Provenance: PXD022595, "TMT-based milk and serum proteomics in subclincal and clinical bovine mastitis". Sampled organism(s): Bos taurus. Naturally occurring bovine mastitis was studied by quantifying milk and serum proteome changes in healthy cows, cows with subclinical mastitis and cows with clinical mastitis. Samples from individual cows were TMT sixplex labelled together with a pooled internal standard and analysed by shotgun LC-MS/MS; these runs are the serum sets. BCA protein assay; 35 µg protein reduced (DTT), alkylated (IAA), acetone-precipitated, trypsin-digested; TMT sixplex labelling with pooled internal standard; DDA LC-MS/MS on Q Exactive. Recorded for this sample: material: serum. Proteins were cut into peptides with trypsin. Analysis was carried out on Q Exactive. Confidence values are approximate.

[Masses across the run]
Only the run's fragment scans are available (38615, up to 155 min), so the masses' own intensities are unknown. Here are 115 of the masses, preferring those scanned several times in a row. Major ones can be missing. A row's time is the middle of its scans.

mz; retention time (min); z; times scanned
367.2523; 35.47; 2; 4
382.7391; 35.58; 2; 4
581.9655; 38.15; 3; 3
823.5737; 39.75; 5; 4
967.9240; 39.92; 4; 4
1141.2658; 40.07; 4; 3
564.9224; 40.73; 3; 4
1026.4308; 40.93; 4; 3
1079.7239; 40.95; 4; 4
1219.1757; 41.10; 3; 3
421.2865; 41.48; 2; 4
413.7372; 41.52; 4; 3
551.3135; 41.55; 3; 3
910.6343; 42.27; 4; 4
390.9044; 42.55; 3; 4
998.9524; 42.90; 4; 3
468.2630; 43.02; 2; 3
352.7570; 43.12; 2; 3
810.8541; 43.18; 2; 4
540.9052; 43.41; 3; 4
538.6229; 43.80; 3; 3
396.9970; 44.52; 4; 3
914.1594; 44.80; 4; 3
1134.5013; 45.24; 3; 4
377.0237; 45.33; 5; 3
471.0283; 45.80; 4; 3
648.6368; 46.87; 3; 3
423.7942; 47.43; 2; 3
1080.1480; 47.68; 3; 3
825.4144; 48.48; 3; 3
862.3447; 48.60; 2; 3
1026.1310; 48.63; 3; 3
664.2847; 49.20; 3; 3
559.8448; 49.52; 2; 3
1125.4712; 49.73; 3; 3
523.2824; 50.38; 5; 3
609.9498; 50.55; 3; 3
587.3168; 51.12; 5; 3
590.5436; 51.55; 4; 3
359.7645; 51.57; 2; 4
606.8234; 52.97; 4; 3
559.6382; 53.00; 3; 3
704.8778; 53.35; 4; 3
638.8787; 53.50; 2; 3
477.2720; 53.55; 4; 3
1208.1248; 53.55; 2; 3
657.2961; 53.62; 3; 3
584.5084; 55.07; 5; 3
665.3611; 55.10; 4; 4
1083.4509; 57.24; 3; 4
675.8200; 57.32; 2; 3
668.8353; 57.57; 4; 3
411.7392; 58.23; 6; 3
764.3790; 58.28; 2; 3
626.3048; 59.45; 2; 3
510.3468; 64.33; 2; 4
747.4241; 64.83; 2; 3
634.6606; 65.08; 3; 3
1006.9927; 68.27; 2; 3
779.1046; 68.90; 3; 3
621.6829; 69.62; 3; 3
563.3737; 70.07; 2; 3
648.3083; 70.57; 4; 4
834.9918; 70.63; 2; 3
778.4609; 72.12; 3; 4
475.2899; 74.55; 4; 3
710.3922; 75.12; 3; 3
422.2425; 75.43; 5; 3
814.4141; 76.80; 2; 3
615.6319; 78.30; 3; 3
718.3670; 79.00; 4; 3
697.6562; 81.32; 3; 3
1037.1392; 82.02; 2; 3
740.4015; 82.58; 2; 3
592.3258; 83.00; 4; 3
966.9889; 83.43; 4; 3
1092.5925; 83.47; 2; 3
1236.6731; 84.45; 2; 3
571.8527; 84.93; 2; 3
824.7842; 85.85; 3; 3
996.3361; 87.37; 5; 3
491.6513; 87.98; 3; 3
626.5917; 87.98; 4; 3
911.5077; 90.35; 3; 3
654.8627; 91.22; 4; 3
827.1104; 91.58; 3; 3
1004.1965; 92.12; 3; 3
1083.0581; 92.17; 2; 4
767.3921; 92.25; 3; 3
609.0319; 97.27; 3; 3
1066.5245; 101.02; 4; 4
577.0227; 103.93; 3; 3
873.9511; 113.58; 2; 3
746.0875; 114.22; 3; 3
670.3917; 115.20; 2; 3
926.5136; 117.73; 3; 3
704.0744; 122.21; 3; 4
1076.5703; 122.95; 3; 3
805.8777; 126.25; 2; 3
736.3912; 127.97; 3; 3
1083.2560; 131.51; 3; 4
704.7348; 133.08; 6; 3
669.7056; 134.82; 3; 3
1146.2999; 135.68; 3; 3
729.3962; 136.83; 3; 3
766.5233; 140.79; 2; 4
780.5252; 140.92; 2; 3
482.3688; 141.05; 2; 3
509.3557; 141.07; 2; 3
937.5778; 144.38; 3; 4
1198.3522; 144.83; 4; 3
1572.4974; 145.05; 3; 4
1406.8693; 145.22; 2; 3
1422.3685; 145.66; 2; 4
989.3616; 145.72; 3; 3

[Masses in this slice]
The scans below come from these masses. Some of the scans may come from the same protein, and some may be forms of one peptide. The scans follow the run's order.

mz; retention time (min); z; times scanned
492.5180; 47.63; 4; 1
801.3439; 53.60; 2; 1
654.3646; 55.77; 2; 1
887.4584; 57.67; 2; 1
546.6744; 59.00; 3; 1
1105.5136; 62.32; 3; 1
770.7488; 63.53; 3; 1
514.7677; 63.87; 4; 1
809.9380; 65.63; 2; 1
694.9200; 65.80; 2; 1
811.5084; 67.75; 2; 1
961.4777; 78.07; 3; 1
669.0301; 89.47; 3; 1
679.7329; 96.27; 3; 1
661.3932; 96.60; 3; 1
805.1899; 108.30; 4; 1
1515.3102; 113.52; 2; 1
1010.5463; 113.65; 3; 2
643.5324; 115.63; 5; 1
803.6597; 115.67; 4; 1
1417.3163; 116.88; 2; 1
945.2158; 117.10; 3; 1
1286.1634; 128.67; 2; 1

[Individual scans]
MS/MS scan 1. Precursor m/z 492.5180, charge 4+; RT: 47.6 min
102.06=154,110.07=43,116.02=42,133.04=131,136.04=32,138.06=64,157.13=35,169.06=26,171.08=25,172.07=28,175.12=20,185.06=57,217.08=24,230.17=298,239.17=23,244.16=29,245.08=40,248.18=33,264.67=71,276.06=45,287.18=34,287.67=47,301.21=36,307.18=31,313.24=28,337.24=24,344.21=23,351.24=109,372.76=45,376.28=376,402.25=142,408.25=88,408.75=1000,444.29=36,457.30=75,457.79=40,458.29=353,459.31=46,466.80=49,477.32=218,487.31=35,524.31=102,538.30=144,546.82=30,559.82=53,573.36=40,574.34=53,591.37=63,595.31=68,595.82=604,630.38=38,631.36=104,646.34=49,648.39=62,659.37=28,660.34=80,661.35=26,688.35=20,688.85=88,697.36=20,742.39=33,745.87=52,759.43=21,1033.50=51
Interpreted peaks: 376.28 -> y1 +K(+229.16), 477.32 -> y2 +T, 239.17 -> y2++, 591.37 -> y3 +N, 648.39 -> y4 +G, 344.21 -> b1 +(+229.16)-N, 351.24 -> b2++ +K(+229.16), 408.75 -> b3++ +D, 458.29 -> b4++ +V, 538.30 -> b5++ +C(+57.02), 595.82 -> b6++ +D, 660.34 -> b7++ +E, 688.85 -> b8++ +G, 745.87 -> b9++ +N, 573.36 -> y3-H2O, 574.34 -> y3-NH3, 287.18 -> y3-H2O++, 287.67 -> y3-NH3++, 630.38 -> y4-H2O, 631.36 -> y4-NH3, 172.07 -> GN internal, 217.08 -> DE-CO internal, 245.08 -> DE internal, 276.06 -> C(+57.02)D internal, 102.06 -> immonium E, 133.04 -> immonium C(cam), 230.17 -> whole tag
Peptide call: (+229.16)-NK(+229.16)DVC(+57.02)DEGNTK(+229.16)
P(correct): 0.99
Also possible: n/a

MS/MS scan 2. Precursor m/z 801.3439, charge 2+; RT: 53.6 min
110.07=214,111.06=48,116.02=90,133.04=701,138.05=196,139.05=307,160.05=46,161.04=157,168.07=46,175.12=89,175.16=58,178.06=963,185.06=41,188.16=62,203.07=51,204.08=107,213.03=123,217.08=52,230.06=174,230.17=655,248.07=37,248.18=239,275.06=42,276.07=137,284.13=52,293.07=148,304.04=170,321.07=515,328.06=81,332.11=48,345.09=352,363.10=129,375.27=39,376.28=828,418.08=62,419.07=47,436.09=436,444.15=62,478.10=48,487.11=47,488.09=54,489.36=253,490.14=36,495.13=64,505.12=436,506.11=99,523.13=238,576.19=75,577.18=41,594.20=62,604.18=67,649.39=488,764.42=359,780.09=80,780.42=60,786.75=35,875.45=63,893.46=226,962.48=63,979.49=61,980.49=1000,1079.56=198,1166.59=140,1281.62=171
Interpreted peaks: 376.28 -> y1 +K(+229.16), 489.36 -> y2 +I, 649.39 -> y3 +C(+57.02), 764.42 -> y4 +D, 893.46 -> y5 +E, 980.49 -> y6 +S, 1079.56 -> y7 +V, 1166.59 -> y8 +S, 1281.62 -> y9 +D, 321.07 -> b2 +C(+57.02)C(+57.02), 436.09 -> b3 +D, 523.13 -> b4 +S, 875.45 -> y5-H2O, 962.48 -> y6-H2O, 418.08 -> b3-H2O, 505.12 -> b4-H2O, 604.18 -> b5-H2O, 133.04 -> a1, 293.07 -> a2, 495.13 -> a4, 185.06 -> DS-H2O internal, 203.07 -> DS internal, 217.08 -> SE internal, 332.11 -> SED internal, 345.09 -> C(+57.02)DS-H2O internal, 363.10 -> C(+57.02)DS internal, 230.17 -> whole tag
Peptide call: C(+57.02)C(+57.02)DSVSEDC(+57.02)IK(+229.16)
P(correct): 0.99
Also possible: n/a

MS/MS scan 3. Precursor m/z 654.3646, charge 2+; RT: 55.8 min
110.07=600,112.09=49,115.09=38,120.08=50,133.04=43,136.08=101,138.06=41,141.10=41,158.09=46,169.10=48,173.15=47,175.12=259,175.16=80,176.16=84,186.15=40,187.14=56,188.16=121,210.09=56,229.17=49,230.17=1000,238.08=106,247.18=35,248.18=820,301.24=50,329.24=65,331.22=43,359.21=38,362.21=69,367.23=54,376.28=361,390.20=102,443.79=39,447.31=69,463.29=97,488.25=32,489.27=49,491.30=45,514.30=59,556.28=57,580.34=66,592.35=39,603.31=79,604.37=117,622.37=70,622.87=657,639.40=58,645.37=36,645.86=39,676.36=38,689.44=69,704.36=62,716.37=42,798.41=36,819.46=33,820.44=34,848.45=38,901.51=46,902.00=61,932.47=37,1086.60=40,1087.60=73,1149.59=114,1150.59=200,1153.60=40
Interpreted peaks: 376.28 -> y1 +K(+229.16), 604.37 -> y3 +PM, 819.46 -> y5 +NT, 390.20 -> b1 +(+229.16)-C(+57.02), 489.27 -> b2 +V, 603.31 -> b3 +N, 704.36 -> b4 +T, 932.47 -> b6 +PM, 901.51 -> y6-NH3, 362.21 -> a1, 676.36 -> a4, 645.37 -> parent-H2O++, 645.86 -> parent-NH3++, 133.04 -> immonium C(cam), 230.17 -> whole tag
Peptide call: (+229.16)-C(+57.02)VNTPMK(+229.16)
P(correct): 0.90
Also possible: n/a

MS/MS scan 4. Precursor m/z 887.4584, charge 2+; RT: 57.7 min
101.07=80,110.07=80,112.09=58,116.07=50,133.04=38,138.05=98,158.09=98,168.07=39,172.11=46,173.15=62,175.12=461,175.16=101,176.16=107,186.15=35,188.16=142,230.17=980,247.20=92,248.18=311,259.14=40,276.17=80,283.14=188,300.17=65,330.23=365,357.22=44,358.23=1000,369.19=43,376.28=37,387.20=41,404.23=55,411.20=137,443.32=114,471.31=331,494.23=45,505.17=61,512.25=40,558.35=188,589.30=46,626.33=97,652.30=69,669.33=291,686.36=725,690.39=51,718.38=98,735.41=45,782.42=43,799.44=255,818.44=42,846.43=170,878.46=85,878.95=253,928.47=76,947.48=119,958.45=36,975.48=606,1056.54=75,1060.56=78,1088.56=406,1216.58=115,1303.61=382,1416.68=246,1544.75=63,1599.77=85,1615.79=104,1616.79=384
Interpreted peaks: 175.12 -> y1 +R, 276.17 -> y2 +T, 404.23 -> y3 +Q, 589.30 -> y5 +GQ, 686.36 -> y6 +P, 799.44 -> y7 +I, 928.47 -> y8 +E, 1056.54 -> y9 +Q, 1216.58 -> y10 +C(+57.02), 1303.61 -> y11 +S, 652.30 -> y11++, 1416.68 -> y12 +I, 358.23 -> b1 +(+229.16)-Q, 471.31 -> b2 +I, 558.35 -> b3 +S, 718.38 -> b4 +C(+57.02), 846.43 -> b5 +Q, 975.48 -> b6 +E, 1088.56 -> b7 +I, 158.09 -> y1-NH3, 259.14 -> y2-NH3, 387.20 -> y3-NH3, 669.33 -> y6-NH3, 782.42 -> y7-NH3, 958.45 -> b6-NH3, 330.23 -> a1, 443.32 -> a2, 818.44 -> a5, 947.48 -> a6, 1060.56 -> a7, 878.46 -> parent-H2O++, 878.95 -> parent-NH3++, 283.14 -> PGQ internal, 411.20 -> PGQQ internal, 505.17 -> SC(+57.02)QE internal, 512.25 -> PGQQT internal, 101.07 -> immonium Q, 112.09 -> immonium R-NH3, 133.04 -> immonium C(cam), 230.17 -> whole tag
Peptide call: (+229.16)-QISC(+57.02)QEIPGQQTR
P(correct): 0.99
Also possible: n/a

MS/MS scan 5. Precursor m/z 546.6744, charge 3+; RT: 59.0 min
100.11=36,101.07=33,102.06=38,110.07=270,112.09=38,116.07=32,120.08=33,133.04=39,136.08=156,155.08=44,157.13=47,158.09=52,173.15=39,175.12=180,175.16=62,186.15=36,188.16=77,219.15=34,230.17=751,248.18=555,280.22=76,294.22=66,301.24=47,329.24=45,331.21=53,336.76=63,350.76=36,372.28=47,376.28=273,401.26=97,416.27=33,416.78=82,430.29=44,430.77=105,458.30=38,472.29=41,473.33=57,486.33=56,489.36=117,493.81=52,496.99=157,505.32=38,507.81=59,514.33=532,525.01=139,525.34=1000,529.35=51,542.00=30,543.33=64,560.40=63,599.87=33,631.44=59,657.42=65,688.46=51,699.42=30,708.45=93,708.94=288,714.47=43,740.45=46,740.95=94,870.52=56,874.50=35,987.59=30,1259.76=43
Interpreted peaks: 376.28 -> y1 +K(+229.16), 489.36 -> y2 +L, 560.40 -> y3 +A, 631.44 -> y4 +A, 294.22 -> b1++ +(+229.16)-K(+229.16), 350.76 -> b2++ +L, 430.77 -> b3++ +C(+57.02), 714.47 -> y5-CH4SO, 874.50 -> y6-CH4SO, 987.59 -> y7-CH4SO, 525.34 -> parent-CH4SO+++, 133.04 -> immonium C(cam), 230.17 -> whole tag
Peptide call: (+229.16)-K(+229.16)LC(+57.02)M(+15.99)AALK(+229.16)
P(correct): 0.90
Also possible: n/a

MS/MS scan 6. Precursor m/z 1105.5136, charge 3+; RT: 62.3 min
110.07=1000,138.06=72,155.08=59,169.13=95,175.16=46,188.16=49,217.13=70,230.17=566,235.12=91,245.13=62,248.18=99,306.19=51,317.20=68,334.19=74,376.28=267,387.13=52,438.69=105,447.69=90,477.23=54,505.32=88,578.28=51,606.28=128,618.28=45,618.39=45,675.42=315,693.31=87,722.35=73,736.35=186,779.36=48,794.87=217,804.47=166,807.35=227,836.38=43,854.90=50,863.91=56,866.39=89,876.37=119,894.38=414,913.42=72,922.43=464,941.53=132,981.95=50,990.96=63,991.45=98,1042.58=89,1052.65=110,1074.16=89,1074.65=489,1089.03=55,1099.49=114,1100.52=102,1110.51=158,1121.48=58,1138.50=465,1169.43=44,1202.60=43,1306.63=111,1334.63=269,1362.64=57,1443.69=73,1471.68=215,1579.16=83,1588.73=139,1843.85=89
Interpreted peaks: 376.28 -> y1 +K(+229.16), 505.32 -> y2 +E, 675.42 -> y4 +GL, 804.47 -> y5 +E, 941.53 -> y6 +H, 1042.58 -> y7 +T, 1202.60 -> y8 +C(+57.02), 1362.64 -> y9 +C(+57.02), 1588.73 -> y11 +PE, 794.87 -> y11++, 1843.85 -> y14 +PGT, 922.43 -> y14++, 990.96 -> y15++ +H, 1089.03 -> y17++ +PV, 317.20 -> b1 +(+229.16)-S, 477.23 -> b2 +C(+57.02), 606.28 -> b3 +E, 693.31 -> b4 +S, 807.35 -> b5 +N, 894.38 -> b6 +S, 1138.50 -> b8 +PF, 1334.63 -> b10 +PV, 1471.68 -> b11 +H, 736.35 -> b11++, 863.91 -> b14++ +PGT, 836.38 -> y12-H2O++, 913.42 -> y14-H2O++, 981.95 -> y15-H2O++, 876.37 -> b6-H2O, 1121.48 -> b8-NH3, 854.90 -> b14-H2O++, 578.28 -> a3, 779.36 -> a5, 866.39 -> a6, 1110.51 -> a8, 1306.63 -> a10, 1443.69 -> a11, 155.08 -> PG internal, 217.13 -> PF-CO internal, 235.12 -> HP internal, 245.13 -> PF internal, 334.19 -> PVH internal, 387.13 -> PEC(+57.02) internal, 110.07 -> immonium H, 230.17 -> whole tag, 991.45 -> y15++ M+1
Peptide call: (+229.16)-SC(+57.02)ESNSPFPVHPGTPEC(+57.02)C(+57.02)THEGLEK(+229.16)
P(correct): 0.99
Also possible: n/a

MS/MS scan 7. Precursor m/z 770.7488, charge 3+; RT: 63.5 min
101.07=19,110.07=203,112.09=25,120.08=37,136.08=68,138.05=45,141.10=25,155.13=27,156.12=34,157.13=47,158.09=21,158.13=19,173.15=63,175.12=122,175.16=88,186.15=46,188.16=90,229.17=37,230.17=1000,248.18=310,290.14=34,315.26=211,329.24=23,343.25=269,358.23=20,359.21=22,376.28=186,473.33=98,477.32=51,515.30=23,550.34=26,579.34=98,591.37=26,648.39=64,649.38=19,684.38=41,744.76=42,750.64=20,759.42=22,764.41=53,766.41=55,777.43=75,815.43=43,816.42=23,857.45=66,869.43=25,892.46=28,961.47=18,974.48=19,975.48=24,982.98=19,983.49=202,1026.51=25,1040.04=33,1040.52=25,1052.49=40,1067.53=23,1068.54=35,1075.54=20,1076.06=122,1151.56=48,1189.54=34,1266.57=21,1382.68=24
Interpreted peaks: 376.28 -> y1 +K(+229.16), 477.32 -> y2 +T, 591.37 -> y3 +N, 648.39 -> y4 +G, 777.43 -> y5 +E, 892.46 -> y6 +D, 1052.49 -> y7 +C(+57.02), 1151.56 -> y8 +V, 983.49 -> y13++, 343.25 -> b1 +(+229.16)-L, 579.34 -> b6++, 766.41 -> b9++ +VC(+57.02)D, 759.42 -> y5-H2O, 974.48 -> y13-H2O++, 315.26 -> a1, 764.41 -> parent-NH3+++, 815.43 -> PMNK(+229.16)D internal, 230.17 -> whole tag
Peptide call: (+229.16)-LPMNK(+229.16)DVC(+57.02)DEGNTK(+229.16) at M+2
P(correct): 0.99
Also possible: n/a

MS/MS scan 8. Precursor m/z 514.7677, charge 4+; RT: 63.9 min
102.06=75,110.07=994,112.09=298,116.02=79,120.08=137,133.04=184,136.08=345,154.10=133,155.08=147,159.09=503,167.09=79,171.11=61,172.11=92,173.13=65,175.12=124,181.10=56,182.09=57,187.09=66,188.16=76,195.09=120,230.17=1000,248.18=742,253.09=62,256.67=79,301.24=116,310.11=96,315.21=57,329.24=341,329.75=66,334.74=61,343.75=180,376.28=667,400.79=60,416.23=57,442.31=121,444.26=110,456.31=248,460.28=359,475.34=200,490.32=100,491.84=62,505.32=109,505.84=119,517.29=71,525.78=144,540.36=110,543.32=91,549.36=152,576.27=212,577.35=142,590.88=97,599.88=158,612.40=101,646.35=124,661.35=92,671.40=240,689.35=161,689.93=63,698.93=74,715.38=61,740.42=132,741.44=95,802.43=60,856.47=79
Interpreted peaks: 376.28 -> y1 +K(+229.16), 475.34 -> y2 +V, 612.40 -> y3 +H, 741.44 -> y4 +E, 856.47 -> y5 +D, 525.78 -> y7++ +GH, 329.24 -> b1 +(+229.16)-V, 460.28 -> b2 +M, 301.24 -> a1, 310.11 -> GHD internal, 102.06 -> immonium E, 110.07 -> immonium H, 133.04 -> immonium C(cam), 159.09 -> immonium W, 230.17 -> whole tag
Peptide call: (+229.16)-VMWC(+57.02)TVGHDEHVK(+229.16)
P(correct): 0.99
Also possible: n/a

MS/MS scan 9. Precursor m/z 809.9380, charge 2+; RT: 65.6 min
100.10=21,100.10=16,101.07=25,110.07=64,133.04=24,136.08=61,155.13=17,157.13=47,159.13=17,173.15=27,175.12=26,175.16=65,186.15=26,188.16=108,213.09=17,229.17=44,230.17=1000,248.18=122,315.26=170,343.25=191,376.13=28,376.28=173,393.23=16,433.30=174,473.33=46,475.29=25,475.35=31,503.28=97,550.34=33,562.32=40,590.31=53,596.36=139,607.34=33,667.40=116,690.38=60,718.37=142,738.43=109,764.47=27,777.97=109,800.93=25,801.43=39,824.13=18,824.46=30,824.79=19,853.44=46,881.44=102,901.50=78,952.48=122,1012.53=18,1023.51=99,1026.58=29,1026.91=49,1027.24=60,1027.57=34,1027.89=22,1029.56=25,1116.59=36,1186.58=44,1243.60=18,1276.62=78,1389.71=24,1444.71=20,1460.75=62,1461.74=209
Interpreted peaks: 376.28 -> y1 +K(+229.16), 433.30 -> y2 +G, 596.36 -> y3 +Y, 667.40 -> y4 +A, 738.43 -> y5 +A, 901.50 -> y6 +Y, 1029.56 -> y7 +Q, 1116.59 -> y8 +S, 1276.62 -> y9 +C(+57.02), 343.25 -> b1 +(+229.16)-I, 503.28 -> b2 +C(+57.02), 590.31 -> b3 +S, 718.37 -> b4 +Q, 881.44 -> b5 +Y, 952.48 -> b6 +A, 1023.51 -> b7 +A, 1186.58 -> b8 +Y, 1243.60 -> b9 +G, 1012.53 -> y7-NH3, 315.26 -> a1, 475.29 -> a2, 562.32 -> a3, 690.38 -> a4, 853.44 -> a5, 800.93 -> parent-H2O++, 801.43 -> parent-NH3++, 376.13 -> C(+57.02)SQ internal, 101.07 -> immonium Q, 133.04 -> immonium C(cam), 136.08 -> immonium Y, 230.17 -> whole tag
Peptide call: (+229.16)-IC(+57.02)SQYAAYGK(+229.16)
P(correct): 0.99
Also possible: n/a

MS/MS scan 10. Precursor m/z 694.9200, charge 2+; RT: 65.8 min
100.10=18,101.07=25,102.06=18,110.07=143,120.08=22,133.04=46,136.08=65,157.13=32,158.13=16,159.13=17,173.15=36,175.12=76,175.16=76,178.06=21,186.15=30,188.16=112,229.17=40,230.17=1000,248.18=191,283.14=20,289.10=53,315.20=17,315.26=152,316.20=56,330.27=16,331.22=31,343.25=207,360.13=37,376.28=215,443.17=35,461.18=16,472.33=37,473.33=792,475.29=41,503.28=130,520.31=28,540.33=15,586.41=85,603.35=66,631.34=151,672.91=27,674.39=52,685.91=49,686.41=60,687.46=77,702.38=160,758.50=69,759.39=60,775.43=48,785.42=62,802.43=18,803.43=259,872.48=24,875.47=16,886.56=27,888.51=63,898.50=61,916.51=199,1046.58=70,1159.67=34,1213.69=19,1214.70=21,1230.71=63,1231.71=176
Interpreted peaks: 376.28 -> y1 +K(+229.16), 473.33 -> y2 +P, 586.41 -> y3 +L, 687.46 -> y4 +T, 758.50 -> y5 +A, 886.56 -> y6 +Q, 1046.58 -> y7 +C(+57.02), 343.25 -> b1 +(+229.16)-L, 503.28 -> b2 +C(+57.02), 631.34 -> b3 +Q, 702.38 -> b4 +A, 803.43 -> b5 +T, 916.51 -> b6 +L, 785.42 -> b5-H2O, 898.50 -> b6-H2O, 315.26 -> a1, 475.29 -> a2, 603.35 -> a3, 674.39 -> a4, 775.43 -> a5, 888.51 -> a6, 685.91 -> parent-H2O++, 686.41 -> parent-NH3++, 289.10 -> C(+57.02)Q internal, 360.13 -> C(+57.02)QA internal, 461.18 -> C(+57.02)QAT internal, 101.07 -> immonium Q, 133.04 -> immonium C(cam), 230.17 -> whole tag
Peptide call: (+229.16)-LC(+57.02)QATLPK(+229.16)
P(correct): 0.99
Also possible: n/a

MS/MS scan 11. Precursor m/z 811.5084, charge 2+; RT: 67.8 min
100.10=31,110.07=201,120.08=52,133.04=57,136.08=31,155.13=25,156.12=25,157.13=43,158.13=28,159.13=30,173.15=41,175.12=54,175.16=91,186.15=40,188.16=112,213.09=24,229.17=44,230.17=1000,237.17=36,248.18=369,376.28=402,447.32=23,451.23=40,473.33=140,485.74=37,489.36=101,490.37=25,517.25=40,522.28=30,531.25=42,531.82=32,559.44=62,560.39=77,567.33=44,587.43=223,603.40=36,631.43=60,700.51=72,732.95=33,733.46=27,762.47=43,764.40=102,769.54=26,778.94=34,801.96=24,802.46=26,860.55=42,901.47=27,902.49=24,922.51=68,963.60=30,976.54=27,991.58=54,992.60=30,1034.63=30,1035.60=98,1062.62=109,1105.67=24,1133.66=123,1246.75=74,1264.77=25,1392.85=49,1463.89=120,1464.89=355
Compared with scan 5, this peptide measures about 16.00 Da lighter. Shared peaks include that scan's y1, y2, y3 and y4.
Interpreted peaks: 376.28 -> y1 +K(+229.16), 489.36 -> y2 +L, 560.39 -> y3 +A, 631.43 -> y4 +A, 762.47 -> y5 +M, 922.51 -> y6 +C(+57.02), 1035.60 -> y7 +L, 587.43 -> b1 +(+229.16)-K(+229.16), 700.51 -> b2 +L, 860.55 -> b3 +C(+57.02), 991.58 -> b4 +M, 1062.62 -> b5 +A, 531.82 -> b5++, 1133.66 -> b6 +A, 567.33 -> b6++, 1246.75 -> b7 +L, 559.44 -> a1, 1034.63 -> a5, 133.04 -> immonium C(cam), 230.17 -> whole tag
Peptide call: (+229.16)-K(+229.16)LC(+57.02)MAALK(+229.16)
P(correct): 0.99
Also possible: n/a

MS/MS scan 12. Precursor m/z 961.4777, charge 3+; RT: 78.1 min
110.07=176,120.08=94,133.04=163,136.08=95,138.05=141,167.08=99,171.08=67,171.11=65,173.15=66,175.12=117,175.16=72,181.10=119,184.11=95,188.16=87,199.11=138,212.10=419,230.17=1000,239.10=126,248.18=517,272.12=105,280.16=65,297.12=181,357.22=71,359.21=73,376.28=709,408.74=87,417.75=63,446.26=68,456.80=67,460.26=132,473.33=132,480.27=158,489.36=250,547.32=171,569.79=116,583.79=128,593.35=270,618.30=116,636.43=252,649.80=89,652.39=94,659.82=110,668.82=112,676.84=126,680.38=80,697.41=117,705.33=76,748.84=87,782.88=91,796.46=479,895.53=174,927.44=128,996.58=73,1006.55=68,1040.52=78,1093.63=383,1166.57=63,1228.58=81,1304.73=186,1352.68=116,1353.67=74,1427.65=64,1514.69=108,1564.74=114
Interpreted peaks: 376.28 -> y1 +K(+229.16), 489.36 -> y2 +L, 636.43 -> y3 +F, 796.46 -> y4 +C(+57.02), 895.53 -> y5 +V, 996.58 -> y6 +T, 1093.63 -> y7 +P, 547.32 -> y7++, 1304.73 -> y9 +PN, 480.27 -> b2 +(+229.16)-SY, 593.35 -> b3 +L, 680.38 -> b4 +S, 1166.57 -> b9-CH4SO, 1427.65 -> b11-CH4SO, 1514.69 -> b12-CH4SO, 652.39 -> a4, 120.08 -> immonium F, 133.04 -> immonium C(cam), 136.08 -> immonium Y, 230.17 -> whole tag
Peptide call: (+229.16)-SYLSM(+15.99)VGSC(+57.02)C(+57.02)TSPNPTVC(+57.02)FLK(+229.16)
P(correct): 0.90
Also possible: n/a

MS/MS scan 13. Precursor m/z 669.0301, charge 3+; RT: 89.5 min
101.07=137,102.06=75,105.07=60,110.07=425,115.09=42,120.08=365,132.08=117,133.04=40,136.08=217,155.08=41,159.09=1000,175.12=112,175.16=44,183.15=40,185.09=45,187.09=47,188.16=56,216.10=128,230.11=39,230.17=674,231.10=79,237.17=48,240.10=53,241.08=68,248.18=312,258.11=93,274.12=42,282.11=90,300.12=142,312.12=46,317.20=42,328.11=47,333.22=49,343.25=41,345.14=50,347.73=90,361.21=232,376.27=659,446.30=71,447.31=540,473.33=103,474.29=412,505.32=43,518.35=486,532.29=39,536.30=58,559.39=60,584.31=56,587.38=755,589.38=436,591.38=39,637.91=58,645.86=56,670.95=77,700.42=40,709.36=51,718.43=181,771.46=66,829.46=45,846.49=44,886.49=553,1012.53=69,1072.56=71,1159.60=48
Interpreted peaks: 376.27 -> y1 +K(+229.16), 447.31 -> y2 +A, 518.35 -> y3 +A, 589.38 -> y4 +A, 718.43 -> y5 +E, 846.49 -> y6 +Q, 361.21 -> b1 +(+229.16)-M, 474.29 -> b2 +L, 587.38 -> b3 +L, 771.46 -> b5 +PS, 886.49 -> b6 +D, 1072.56 -> b7 +W, 1159.60 -> b8 +S, 829.46 -> y6-NH3, 333.22 -> a1, 446.30 -> a2, 559.39 -> a3, 185.09 -> PS internal, 216.10 -> SQ internal, 230.11 -> QE-CO internal, 240.10 -> QE-H2O internal, 258.11 -> QE internal, 274.12 -> WS internal, 282.11 -> PSD-H2O internal, 300.12 -> PSD internal, 345.14 -> SQE internal, 101.07 -> immonium Q, 102.06 -> immonium E, 159.09 -> immonium W, 230.17 -> whole tag
Peptide call: (+229.16)-MLLPSDWSQEAAAK(+229.16)
P(correct): 0.99
Also possible: n/a

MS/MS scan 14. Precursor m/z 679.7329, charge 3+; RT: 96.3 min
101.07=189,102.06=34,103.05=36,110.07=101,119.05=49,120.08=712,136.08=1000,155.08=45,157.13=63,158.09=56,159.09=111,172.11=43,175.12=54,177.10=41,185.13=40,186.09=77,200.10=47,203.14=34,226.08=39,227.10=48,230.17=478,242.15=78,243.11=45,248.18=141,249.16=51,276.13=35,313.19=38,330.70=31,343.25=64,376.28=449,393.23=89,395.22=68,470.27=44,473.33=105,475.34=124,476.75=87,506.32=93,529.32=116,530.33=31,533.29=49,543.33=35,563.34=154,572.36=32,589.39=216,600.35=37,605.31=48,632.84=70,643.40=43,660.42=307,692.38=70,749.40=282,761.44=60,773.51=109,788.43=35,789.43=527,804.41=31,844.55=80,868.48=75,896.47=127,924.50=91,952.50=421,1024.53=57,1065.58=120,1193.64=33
Interpreted peaks: 376.28 -> y1 +K(+229.16), 475.34 -> y2 +V, 589.39 -> y3 +N, 660.42 -> y4 +A, 773.51 -> y5 +I, 844.55 -> y6 +A, 393.23 -> b1 +(+229.16)-Y, 506.32 -> b2 +L, 563.34 -> b3 +G, 789.43 -> b5 +PE, 952.50 -> b6 +Y, 1065.58 -> b7 +L, 1193.64 -> b8 +Q, 572.36 -> y3-NH3, 643.40 -> y4-NH3, 761.44 -> a5, 924.50 -> a6, 155.08 -> GP internal, 157.13 -> AI-CO internal, 158.09 -> AN-CO internal, 172.11 -> QA-CO internal, 185.13 -> AI internal, 186.09 -> AN internal, 200.10 -> QA internal, 227.10 -> PE internal, 242.15 -> LQ internal, 313.19 -> LQA internal, 101.07 -> immonium Q, 102.06 -> immonium E, 136.08 -> immonium Y, 230.17 -> whole tag
Peptide call: (+229.16)-YLGPEYLQAIANVK(+229.16)
P(correct): 0.99
Also possible: n/a

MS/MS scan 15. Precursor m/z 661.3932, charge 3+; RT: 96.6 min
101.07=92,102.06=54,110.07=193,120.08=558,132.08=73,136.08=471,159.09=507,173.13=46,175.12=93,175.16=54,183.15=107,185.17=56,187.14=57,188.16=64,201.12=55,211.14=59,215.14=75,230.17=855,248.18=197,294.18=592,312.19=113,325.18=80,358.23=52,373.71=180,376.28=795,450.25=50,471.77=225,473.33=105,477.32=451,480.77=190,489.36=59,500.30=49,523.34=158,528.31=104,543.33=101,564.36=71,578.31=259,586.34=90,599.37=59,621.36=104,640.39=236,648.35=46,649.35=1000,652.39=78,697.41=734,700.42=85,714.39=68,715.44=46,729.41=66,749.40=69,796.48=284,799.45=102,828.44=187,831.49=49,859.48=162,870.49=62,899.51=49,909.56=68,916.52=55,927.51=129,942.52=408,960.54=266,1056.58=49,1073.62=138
Interpreted peaks: 376.28 -> y1 +K(+229.16), 477.32 -> y2 +T, 640.39 -> y3 +Y, 697.41 -> y4 +G, 796.48 -> y5 +V, 909.56 -> y6 +L, 450.25 -> b2 +(+229.16)-YG, 578.31 -> b3 +Q, 649.35 -> b4 +A, 859.48 -> b6 +PL, 960.54 -> b7 +T, 1073.62 -> b8 +L, 942.52 -> b7-H2O, 621.36 -> a4, 831.49 -> a6, 183.15 -> PL-CO internal, 187.14 -> LT-CO internal, 211.14 -> PL internal, 215.14 -> LT internal, 294.18 -> PLT-H2O internal, 312.19 -> PLT internal, 101.07 -> immonium Q, 136.08 -> immonium Y, 230.17 -> whole tag
Peptide call: (+229.16)-YGQAPLTLLVGYTK(+229.16)
P(correct): 0.99
Also possible: n/a

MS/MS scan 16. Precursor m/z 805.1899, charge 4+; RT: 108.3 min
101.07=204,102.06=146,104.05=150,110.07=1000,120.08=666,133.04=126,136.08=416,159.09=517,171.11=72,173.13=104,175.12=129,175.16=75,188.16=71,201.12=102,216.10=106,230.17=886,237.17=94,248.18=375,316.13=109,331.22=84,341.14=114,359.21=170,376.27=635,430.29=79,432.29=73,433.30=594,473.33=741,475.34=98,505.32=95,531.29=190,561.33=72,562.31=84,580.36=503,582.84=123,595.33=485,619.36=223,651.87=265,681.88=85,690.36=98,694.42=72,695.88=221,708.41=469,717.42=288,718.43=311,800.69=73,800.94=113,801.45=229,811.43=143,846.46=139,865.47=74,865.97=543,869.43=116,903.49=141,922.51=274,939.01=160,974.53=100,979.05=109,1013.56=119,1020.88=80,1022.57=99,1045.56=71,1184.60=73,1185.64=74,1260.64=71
Interpreted peaks: 376.27 -> y1 +K(+229.16), 433.30 -> y2 +G, 580.36 -> y3 +F, 717.42 -> y4 +H, 359.21 -> y4++, 846.46 -> y5 +E, 974.53 -> y6 +Q, 1045.56 -> y7 +A, 1260.64 -> y9 +SQ, 531.29 -> b3 +(+229.16)-SVD, 595.33 -> b7++, 651.87 -> b8++ +L, 708.41 -> b9++ +I, 801.45 -> b10++ +W, 865.97 -> b11++ +E, 922.51 -> b12++ +L, 979.05 -> b13++ +L, 1022.57 -> b14++ +S, 1013.56 -> b14-H2O++, 800.69 -> parent-NH3++++, 173.13 -> LS-CO internal, 201.12 -> LS internal, 216.10 -> SQ internal, 316.13 -> WE internal, 101.07 -> immonium Q, 102.06 -> immonium E, 110.07 -> immonium H, 120.08 -> immonium F, 159.09 -> immonium W, 230.17 -> whole tag, 718.43 -> y4 M+1, 800.94 -> parent-NH3++++ M+1
Peptide call: (+229.16)-SVDGK(+229.16)EDLIWELLSQAQEHFGK(+229.16) at M+1
P(correct): 0.85
Also possible: (+229.16)-SVDGK(+229.16)EDLIWELLSQ(+0.98)AQEHFGK(+229.16) 0.05

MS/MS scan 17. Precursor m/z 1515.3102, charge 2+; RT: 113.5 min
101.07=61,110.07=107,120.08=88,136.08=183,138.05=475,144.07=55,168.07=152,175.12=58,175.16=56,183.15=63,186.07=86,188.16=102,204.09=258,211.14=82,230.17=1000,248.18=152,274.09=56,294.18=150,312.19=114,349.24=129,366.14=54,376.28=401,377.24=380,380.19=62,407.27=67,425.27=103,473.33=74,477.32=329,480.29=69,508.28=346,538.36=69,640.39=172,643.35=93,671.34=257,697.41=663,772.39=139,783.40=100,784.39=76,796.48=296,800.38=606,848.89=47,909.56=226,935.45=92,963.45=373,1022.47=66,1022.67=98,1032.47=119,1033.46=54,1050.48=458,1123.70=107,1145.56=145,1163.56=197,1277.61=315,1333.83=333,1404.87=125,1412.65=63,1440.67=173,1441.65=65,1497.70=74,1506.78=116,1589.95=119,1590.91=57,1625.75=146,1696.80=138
Relative to scan 15, the neutral mass is about 1047.45 Da heavier. Recurring here: scan 15's y1, y2, y3, y4, y5 and y6. Shifted by that mass: that scan's b2 to 1497.70 (b10 here), b3 to 1625.75 (b11 here), b4 to 1696.80 (b12 here).
Interpreted peaks: 376.28 -> y1 +K(+229.16), 477.32 -> y2 +T, 640.39 -> y3 +Y, 697.41 -> y4 +G, 796.48 -> y5 +V, 909.56 -> y6 +L, 1123.70 -> y8 +TL, 1333.83 -> y10 +PL, 1404.87 -> y11 +A, 1589.95 -> y13 +GQ, 377.24 -> b1 +(+229.16)-F, 508.28 -> b2 +M, 671.34 -> b3 +Y, 800.38 -> b4 +E, 963.45 -> b5 +Y, 1050.48 -> b6 +S, 1163.56 -> b7 +I, 1277.61 -> b8 +N, 1440.67 -> b9 +Y, 1497.70 -> b10 +G, 1625.75 -> b11 +Q, 1696.80 -> b12 +A, 1032.47 -> b6-H2O, 1145.56 -> b7-H2O, 349.24 -> a1, 480.29 -> a2, 643.35 -> a3, 772.39 -> a4, 935.45 -> a5, 1506.78 -> parent-NH3++, 183.15 -> PL-CO internal, 211.14 -> PL internal, 294.18 -> PLT-H2O internal, 312.19 -> PLT internal, 425.27 -> PLTL internal, 538.36 -> PLTLL internal, 101.07 -> immonium Q, 120.08 -> immonium F, 136.08 -> immonium Y, 230.17 -> whole tag
Peptide call: (+229.16)-FMYEYSINYGQAPLTLLVGYTK(+229.16)
P(correct): 0.99
Also possible: n/a

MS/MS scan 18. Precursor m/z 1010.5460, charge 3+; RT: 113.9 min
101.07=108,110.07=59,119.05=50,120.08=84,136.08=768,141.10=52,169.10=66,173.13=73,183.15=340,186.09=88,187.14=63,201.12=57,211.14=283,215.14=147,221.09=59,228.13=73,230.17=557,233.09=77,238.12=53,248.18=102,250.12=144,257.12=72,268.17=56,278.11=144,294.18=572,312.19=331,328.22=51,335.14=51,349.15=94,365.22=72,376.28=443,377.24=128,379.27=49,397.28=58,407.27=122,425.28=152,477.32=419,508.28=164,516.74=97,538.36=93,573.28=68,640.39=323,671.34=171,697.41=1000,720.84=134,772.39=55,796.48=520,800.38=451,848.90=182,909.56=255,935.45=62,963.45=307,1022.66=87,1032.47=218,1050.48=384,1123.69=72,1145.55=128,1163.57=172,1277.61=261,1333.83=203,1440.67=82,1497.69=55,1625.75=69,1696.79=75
Same neutral mass as scan 17, at another charge and at about the same time. Recurring here: that scan's y1, y2, y3, y4, y5, y6, y8 and y10.
Interpreted peaks: 376.28 -> y1 +K(+229.16), 477.32 -> y2 +T, 640.39 -> y3 +Y, 697.41 -> y4 +G, 796.48 -> y5 +V, 909.56 -> y6 +L, 1123.69 -> y8 +TL, 1333.83 -> y10 +PL, 377.24 -> b1 +(+229.16)-F, 508.28 -> b2 +M, 671.34 -> b3 +Y, 800.38 -> b4 +E, 963.45 -> b5 +Y, 1050.48 -> b6 +S, 1163.57 -> b7 +I, 1277.61 -> b8 +N, 1440.67 -> b9 +Y, 1497.69 -> b10 +G, 1625.75 -> b11 +Q, 1696.79 -> b12 +A, 1032.47 -> b6-H2O, 1145.55 -> b7-H2O, 772.39 -> a4, 935.45 -> a5, 141.10 -> AP-CO internal, 169.10 -> AP internal, 173.13 -> SI-CO internal, 183.15 -> PL-CO internal, 186.09 -> GQ internal, 187.14 -> LT-CO internal, 201.12 -> SI internal, 211.14 -> PL internal, 215.14 -> LT internal, 221.09 -> YG internal, 228.13 -> IN internal, 250.12 -> NY-CO internal, 257.12 -> GQA internal, 278.11 -> NY internal, 294.18 -> PLT-H2O internal, 312.19 -> PLT internal, 328.22 -> LTL internal, 335.14 -> NYG internal, 349.15 -> YGQ internal, 425.28 -> PLTL internal, 538.36 -> PLTLL internal, 101.07 -> immonium Q, 120.08 -> immonium F, 136.08 -> immonium Y, 230.17 -> whole tag
Peptide call: (+229.16)-FMYEYSINYGQAPLTLLVGYTK(+229.16)
P(correct): 0.99
Also possible: n/a

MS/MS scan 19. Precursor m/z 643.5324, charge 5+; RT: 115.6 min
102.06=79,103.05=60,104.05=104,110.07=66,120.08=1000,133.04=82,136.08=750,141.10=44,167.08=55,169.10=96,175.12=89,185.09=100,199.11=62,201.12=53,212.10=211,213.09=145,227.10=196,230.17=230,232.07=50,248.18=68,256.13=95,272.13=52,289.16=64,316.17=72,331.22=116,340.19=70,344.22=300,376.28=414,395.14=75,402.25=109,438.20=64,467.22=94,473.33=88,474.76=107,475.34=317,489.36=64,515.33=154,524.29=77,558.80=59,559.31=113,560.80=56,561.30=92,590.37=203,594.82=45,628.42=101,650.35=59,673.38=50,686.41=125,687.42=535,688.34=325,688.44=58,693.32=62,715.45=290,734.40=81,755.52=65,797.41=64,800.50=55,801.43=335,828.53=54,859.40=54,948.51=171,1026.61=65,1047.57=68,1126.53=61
Interpreted peaks: 376.28 -> y1 +K(+229.16), 475.34 -> y2 +V, 590.37 -> y3 +D, 687.42 -> y4 +P, 344.22 -> y4++, 800.50 -> y5 +L, 1026.61 -> y7 +PE, 331.22 -> b1 +(+229.16)-T, 559.31 -> b3 +PM, 801.43 -> b5 +EI, 948.51 -> b6 +F, 1047.57 -> b7 +V, 141.10 -> PA-CO internal, 167.08 -> SP-H2O internal, 169.10 -> PA internal, 185.09 -> SP internal, 199.11 -> PE-CO internal, 212.10 -> PN internal, 213.09 -> PD internal, 227.10 -> PE internal, 232.07 -> C(+57.02)A internal, 256.13 -> PAS internal, 340.19 -> PEL internal, 395.14 -> C(+57.02)AY internal, 438.20 -> PNPE internal, 467.22 -> PASPN internal, 102.06 -> immonium E, 104.05 -> immonium M, 120.08 -> immonium F, 133.04 -> immonium C(cam), 136.08 -> immonium Y, 230.17 -> whole tag
Peptide call: (+229.16)-TPMEIFVC(+57.02)AYFMPASPNPELPDVK(+229.16) at M+2
P(correct): 0.85
Also possible: n/a

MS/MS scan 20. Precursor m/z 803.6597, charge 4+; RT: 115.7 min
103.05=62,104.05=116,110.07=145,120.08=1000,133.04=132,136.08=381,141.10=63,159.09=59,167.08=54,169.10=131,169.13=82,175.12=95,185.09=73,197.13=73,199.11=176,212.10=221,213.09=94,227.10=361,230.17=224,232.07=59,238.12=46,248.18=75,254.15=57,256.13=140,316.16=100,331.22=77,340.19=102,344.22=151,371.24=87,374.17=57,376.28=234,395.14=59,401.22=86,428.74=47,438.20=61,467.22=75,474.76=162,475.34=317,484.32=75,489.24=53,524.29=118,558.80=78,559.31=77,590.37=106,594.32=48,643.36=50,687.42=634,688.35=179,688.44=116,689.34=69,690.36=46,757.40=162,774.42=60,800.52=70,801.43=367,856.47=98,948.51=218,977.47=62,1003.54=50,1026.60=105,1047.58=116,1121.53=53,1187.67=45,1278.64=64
Interpreted peaks: 376.28 -> y1 +K(+229.16), 475.34 -> y2 +V, 590.37 -> y3 +D, 687.42 -> y4 +P, 344.22 -> y4++, 1026.60 -> y7 +PEL, 331.22 -> b1 +(+229.16)-T, 559.31 -> b3 +PM, 688.35 -> b4 +E, 801.43 -> b5 +I, 948.51 -> b6 +F, 1047.58 -> b7 +V, 1278.64 -> b9 +C(+57.02)A, 141.10 -> PA-CO internal, 167.08 -> SP-H2O internal, 169.10 -> PA internal, 185.09 -> SP internal, 199.11 -> PE-CO internal, 212.10 -> PN internal, 213.09 -> PD internal, 227.10 -> PE internal, 232.07 -> C(+57.02)A internal, 238.12 -> PAS-H2O internal, 256.13 -> PAS internal, 340.19 -> PEL internal, 374.17 -> MEI internal, 395.14 -> C(+57.02)AY internal, 438.20 -> PNPE internal, 467.22 -> PASPN internal, 104.05 -> immonium M, 120.08 -> immonium F, 133.04 -> immonium C(cam), 136.08 -> immonium Y, 230.17 -> whole tag
Peptide call: (+229.16)-TPMEIFVC(+57.02)AYFMPASPNPELPDVK(+229.16)
P(correct): 0.99
Also possible: n/a

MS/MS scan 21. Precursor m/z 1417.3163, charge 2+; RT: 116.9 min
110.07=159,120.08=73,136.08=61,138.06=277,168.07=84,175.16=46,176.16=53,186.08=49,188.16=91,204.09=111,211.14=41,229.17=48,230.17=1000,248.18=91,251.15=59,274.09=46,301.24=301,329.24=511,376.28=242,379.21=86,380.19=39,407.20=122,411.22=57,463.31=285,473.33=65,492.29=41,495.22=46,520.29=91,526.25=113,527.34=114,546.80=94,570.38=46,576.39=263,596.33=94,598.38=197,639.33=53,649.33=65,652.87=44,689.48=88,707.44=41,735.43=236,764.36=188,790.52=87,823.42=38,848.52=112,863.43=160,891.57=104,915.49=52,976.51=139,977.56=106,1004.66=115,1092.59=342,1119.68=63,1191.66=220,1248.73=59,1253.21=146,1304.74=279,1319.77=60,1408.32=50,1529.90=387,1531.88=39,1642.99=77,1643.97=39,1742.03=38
Interpreted peaks: 376.28 -> y1 +K(+229.16), 463.31 -> y2 +S, 576.39 -> y3 +L, 689.48 -> y4 +I, 790.52 -> y5 +T, 891.57 -> y6 +T, 1004.66 -> y7 +I, 1119.68 -> y8 +D, 1248.73 -> y9 +E, 1319.77 -> y10 +A, 1529.90 -> y12 +PL, 1642.99 -> y13 +L, 1253.21 -> y21++, 329.24 -> b1 +(+229.16)-V, 527.34 -> b3 +PT, 598.38 -> b4 +A, 735.43 -> b5 +H, 848.52 -> b6 +L, 977.56 -> b7 +E, 1092.59 -> b8 +D, 1191.66 -> b9 +V, 1304.74 -> b10 +L, 915.49 -> b15++, 301.24 -> a1, 570.38 -> a4, 707.44 -> a5, 1408.32 -> parent-H2O++, 211.14 -> LP internal, 251.15 -> HL internal, 380.19 -> HLE internal, 407.20 -> PTAH internal, 411.22 -> PLAE internal, 495.22 -> HLED internal, 520.29 -> PTAHL internal, 526.25 -> PLAED internal, 639.33 -> PLAEDI internal, 649.33 -> PTAHLE internal, 110.07 -> immonium H, 230.17 -> whole tag
Peptide call: (+229.16)-VPTAHLEDVLPLAEDITTILSK(+229.16)
P(correct): 0.99
Also possible: n/a

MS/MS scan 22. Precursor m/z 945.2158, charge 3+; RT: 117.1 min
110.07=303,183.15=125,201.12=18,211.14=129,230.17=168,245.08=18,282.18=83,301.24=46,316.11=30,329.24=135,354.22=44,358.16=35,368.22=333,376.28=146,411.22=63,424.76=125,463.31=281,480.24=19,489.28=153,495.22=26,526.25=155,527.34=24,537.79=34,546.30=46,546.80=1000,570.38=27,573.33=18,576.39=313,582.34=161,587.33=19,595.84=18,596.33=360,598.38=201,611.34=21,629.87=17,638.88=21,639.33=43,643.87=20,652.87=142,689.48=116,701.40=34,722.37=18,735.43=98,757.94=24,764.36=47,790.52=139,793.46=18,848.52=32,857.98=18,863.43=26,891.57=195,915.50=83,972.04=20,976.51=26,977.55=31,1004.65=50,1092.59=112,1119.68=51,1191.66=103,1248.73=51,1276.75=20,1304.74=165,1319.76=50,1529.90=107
The same neutral mass as scan 21, in a different charge state and at about the same time. Shared peaks include scan 21's y4, y5, y6, y7, y8, y9, y10 and y12.
Interpreted peaks: 376.28 -> y1 +K(+229.16), 463.31 -> y2 +S, 576.39 -> y3 +L, 689.48 -> y4 +I, 790.52 -> y5 +T, 891.57 -> y6 +T, 1004.65 -> y7 +I, 1119.68 -> y8 +D, 1248.73 -> y9 +E, 1319.76 -> y10 +A, 1529.90 -> y12 +PL, 329.24 -> b1 +(+229.16)-V, 527.34 -> b3 +PT, 598.38 -> b4 +A, 735.43 -> b5 +H, 368.22 -> b5++, 848.52 -> b6 +L, 424.76 -> b6++, 489.28 -> b7++ +E, 1092.59 -> b8 +D, 546.80 -> b8++, 1191.66 -> b9 +V, 596.33 -> b9++, 1304.74 -> b10 +L, 652.87 -> b10++, 701.40 -> b11++ +P, 757.94 -> b12++ +L, 793.46 -> b13++ +A, 857.98 -> b14++ +E, 915.50 -> b15++ +D, 972.04 -> b16++ +I, 537.79 -> b8-H2O++, 587.33 -> b9-H2O++, 643.87 -> b10-H2O++, 301.24 -> a1, 570.38 -> a4, 1276.75 -> a10, 183.15 -> LP-CO internal, 201.12 -> LS internal, 211.14 -> LP internal, 245.08 -> ED internal, 282.18 -> PLA internal, 316.11 -> AED internal, 358.16 -> LED internal, 411.22 -> PLAE internal, 495.22 -> HLED internal, 526.25 -> PLAED internal, 639.33 -> PLAEDI internal, 110.07 -> immonium H, 230.17 -> whole tag
Peptide call: (+229.16)-VPTAHLEDVLPLAEDITTILSK(+229.16)
P(correct): 0.99
Also possible: n/a

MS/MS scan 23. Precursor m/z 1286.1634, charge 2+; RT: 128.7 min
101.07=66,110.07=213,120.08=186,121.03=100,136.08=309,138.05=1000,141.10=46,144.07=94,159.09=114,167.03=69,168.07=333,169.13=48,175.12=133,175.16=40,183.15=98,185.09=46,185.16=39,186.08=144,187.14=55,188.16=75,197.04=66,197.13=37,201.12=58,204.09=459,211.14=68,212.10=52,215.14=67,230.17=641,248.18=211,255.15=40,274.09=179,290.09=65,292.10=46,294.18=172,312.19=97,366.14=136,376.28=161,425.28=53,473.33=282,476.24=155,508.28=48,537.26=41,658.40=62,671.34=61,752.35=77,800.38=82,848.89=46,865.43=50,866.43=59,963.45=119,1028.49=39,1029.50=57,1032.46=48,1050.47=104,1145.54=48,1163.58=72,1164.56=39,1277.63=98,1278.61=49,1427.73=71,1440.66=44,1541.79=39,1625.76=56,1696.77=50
Relative to scan 17, the neutral mass is about 458.29 Da lighter. Recurring here: scan 17's b4, b5, b6, b7, b8, b9, b11 and b12.
Interpreted peaks: 508.28 -> b2 +(+229.16)-FM, 671.34 -> b3 +Y, 800.38 -> b4 +E, 963.45 -> b5 +Y, 1050.47 -> b6 +S, 1163.58 -> b7 +I, 1277.63 -> b8 +N, 1440.66 -> b9 +Y, 1625.76 -> b11 +GQ, 1696.77 -> b12 +A, 1032.46 -> b6-H2O, 1145.54 -> b7-H2O, 101.07 -> immonium Q, 120.08 -> immonium F, 136.08 -> immonium Y, 230.17 -> whole tag
Peptide call: (+229.16)-FMYEYSINYGQAPLTLLVGY
P(correct): 0.85
Also possible: n/a

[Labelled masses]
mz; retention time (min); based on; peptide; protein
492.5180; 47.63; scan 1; (+229.16)-NK(+229.16)DVC(+57.02)DEGNTK(+229.16); GC
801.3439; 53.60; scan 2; C(+57.02)C(+57.02)DSVSEDC(+57.02)IK(+229.16); GC
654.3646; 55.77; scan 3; (+229.16)-C(+57.02)VNTPMK(+229.16); INHCA
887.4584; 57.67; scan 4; (+229.16)-QISC(+57.02)QEIPGQQTR; CFP
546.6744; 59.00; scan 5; (+229.16)-K(+229.16)LC(+57.02)M(+15.99)AALK(+229.16); GC
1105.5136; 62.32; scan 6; (+229.16)-SC(+57.02)ESNSPFPVHPGTPEC(+57.02)C(+57.02)THEGLEK(+229.16); GC
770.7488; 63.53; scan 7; (+229.16)-LPMNK(+229.16)DVC(+57.02)DEGNTK(+229.16) at M+2; GC
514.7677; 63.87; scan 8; (+229.16)-VMWC(+57.02)TVGHDEHVK(+229.16); INHCA
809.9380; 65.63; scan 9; (+229.16)-IC(+57.02)SQYAAYGK(+229.16); GC
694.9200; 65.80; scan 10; (+229.16)-LC(+57.02)QATLPK(+229.16); CFP
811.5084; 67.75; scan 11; (+229.16)-K(+229.16)LC(+57.02)MAALK(+229.16); GC
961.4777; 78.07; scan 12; (+229.16)-SYLSM(+15.99)VGSC(+57.02)C(+57.02)TSPNPTVC(+57.02)FLK(+229.16); GC
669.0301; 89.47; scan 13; (+229.16)-MLLPSDWSQEAAAK(+229.16); INHCA
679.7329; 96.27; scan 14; (+229.16)-YLGPEYLQAIANVK(+229.16); INHCA
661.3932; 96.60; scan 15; (+229.16)-YGQAPLTLLVGYTK(+229.16); GC
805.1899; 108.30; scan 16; (+229.16)-SVDGK(+229.16)EDLIWELLSQAQEHFGK(+229.16) at M+1; INHCA
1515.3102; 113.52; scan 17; (+229.16)-FMYEYSINYGQAPLTLLVGYTK(+229.16); GC
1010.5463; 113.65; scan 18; (+229.16)-FMYEYSINYGQAPLTLLVGYTK(+229.16); GC
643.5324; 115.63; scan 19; (+229.16)-TPMEIFVC(+57.02)AYFMPASPNPELPDVK(+229.16) at M+2; GC
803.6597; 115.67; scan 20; (+229.16)-TPMEIFVC(+57.02)AYFMPASPNPELPDVK(+229.16); GC
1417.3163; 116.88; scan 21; (+229.16)-VPTAHLEDVLPLAEDITTILSK(+229.16); GC
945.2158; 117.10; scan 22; (+229.16)-VPTAHLEDVLPLAEDITTILSK(+229.16); GC
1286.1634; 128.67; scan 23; (+229.16)-FMYEYSINYGQAPLTLLVGY; GC

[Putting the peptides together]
- Scans 1, 2, 5, 6, 7, 9, 11, 12, 15, 17, 18, 19, 20, 21, 22 and 23: 12 peptides of Vitamin D-binding protein (GC, Q3MHN5). These scans cover residues 95-127, 159-201, 219-228, 243-275 and 303-340 of its 474 residues.
- Scans 3, 8, 13, 14 and 16: 5 peptides of Inhibitor of carbonic anhydrase (INHCA, A0A3Q1MUV9). These scans cover residues 153-166, 279-300, 363-375, 446-452 and 679-692 of its 708 residues.
- Scans 4 and 10: 2 peptides of Complement factor properdin (CFP, Q17QC8). These scans cover residues 334-346 and 406-413 of its 464 residues.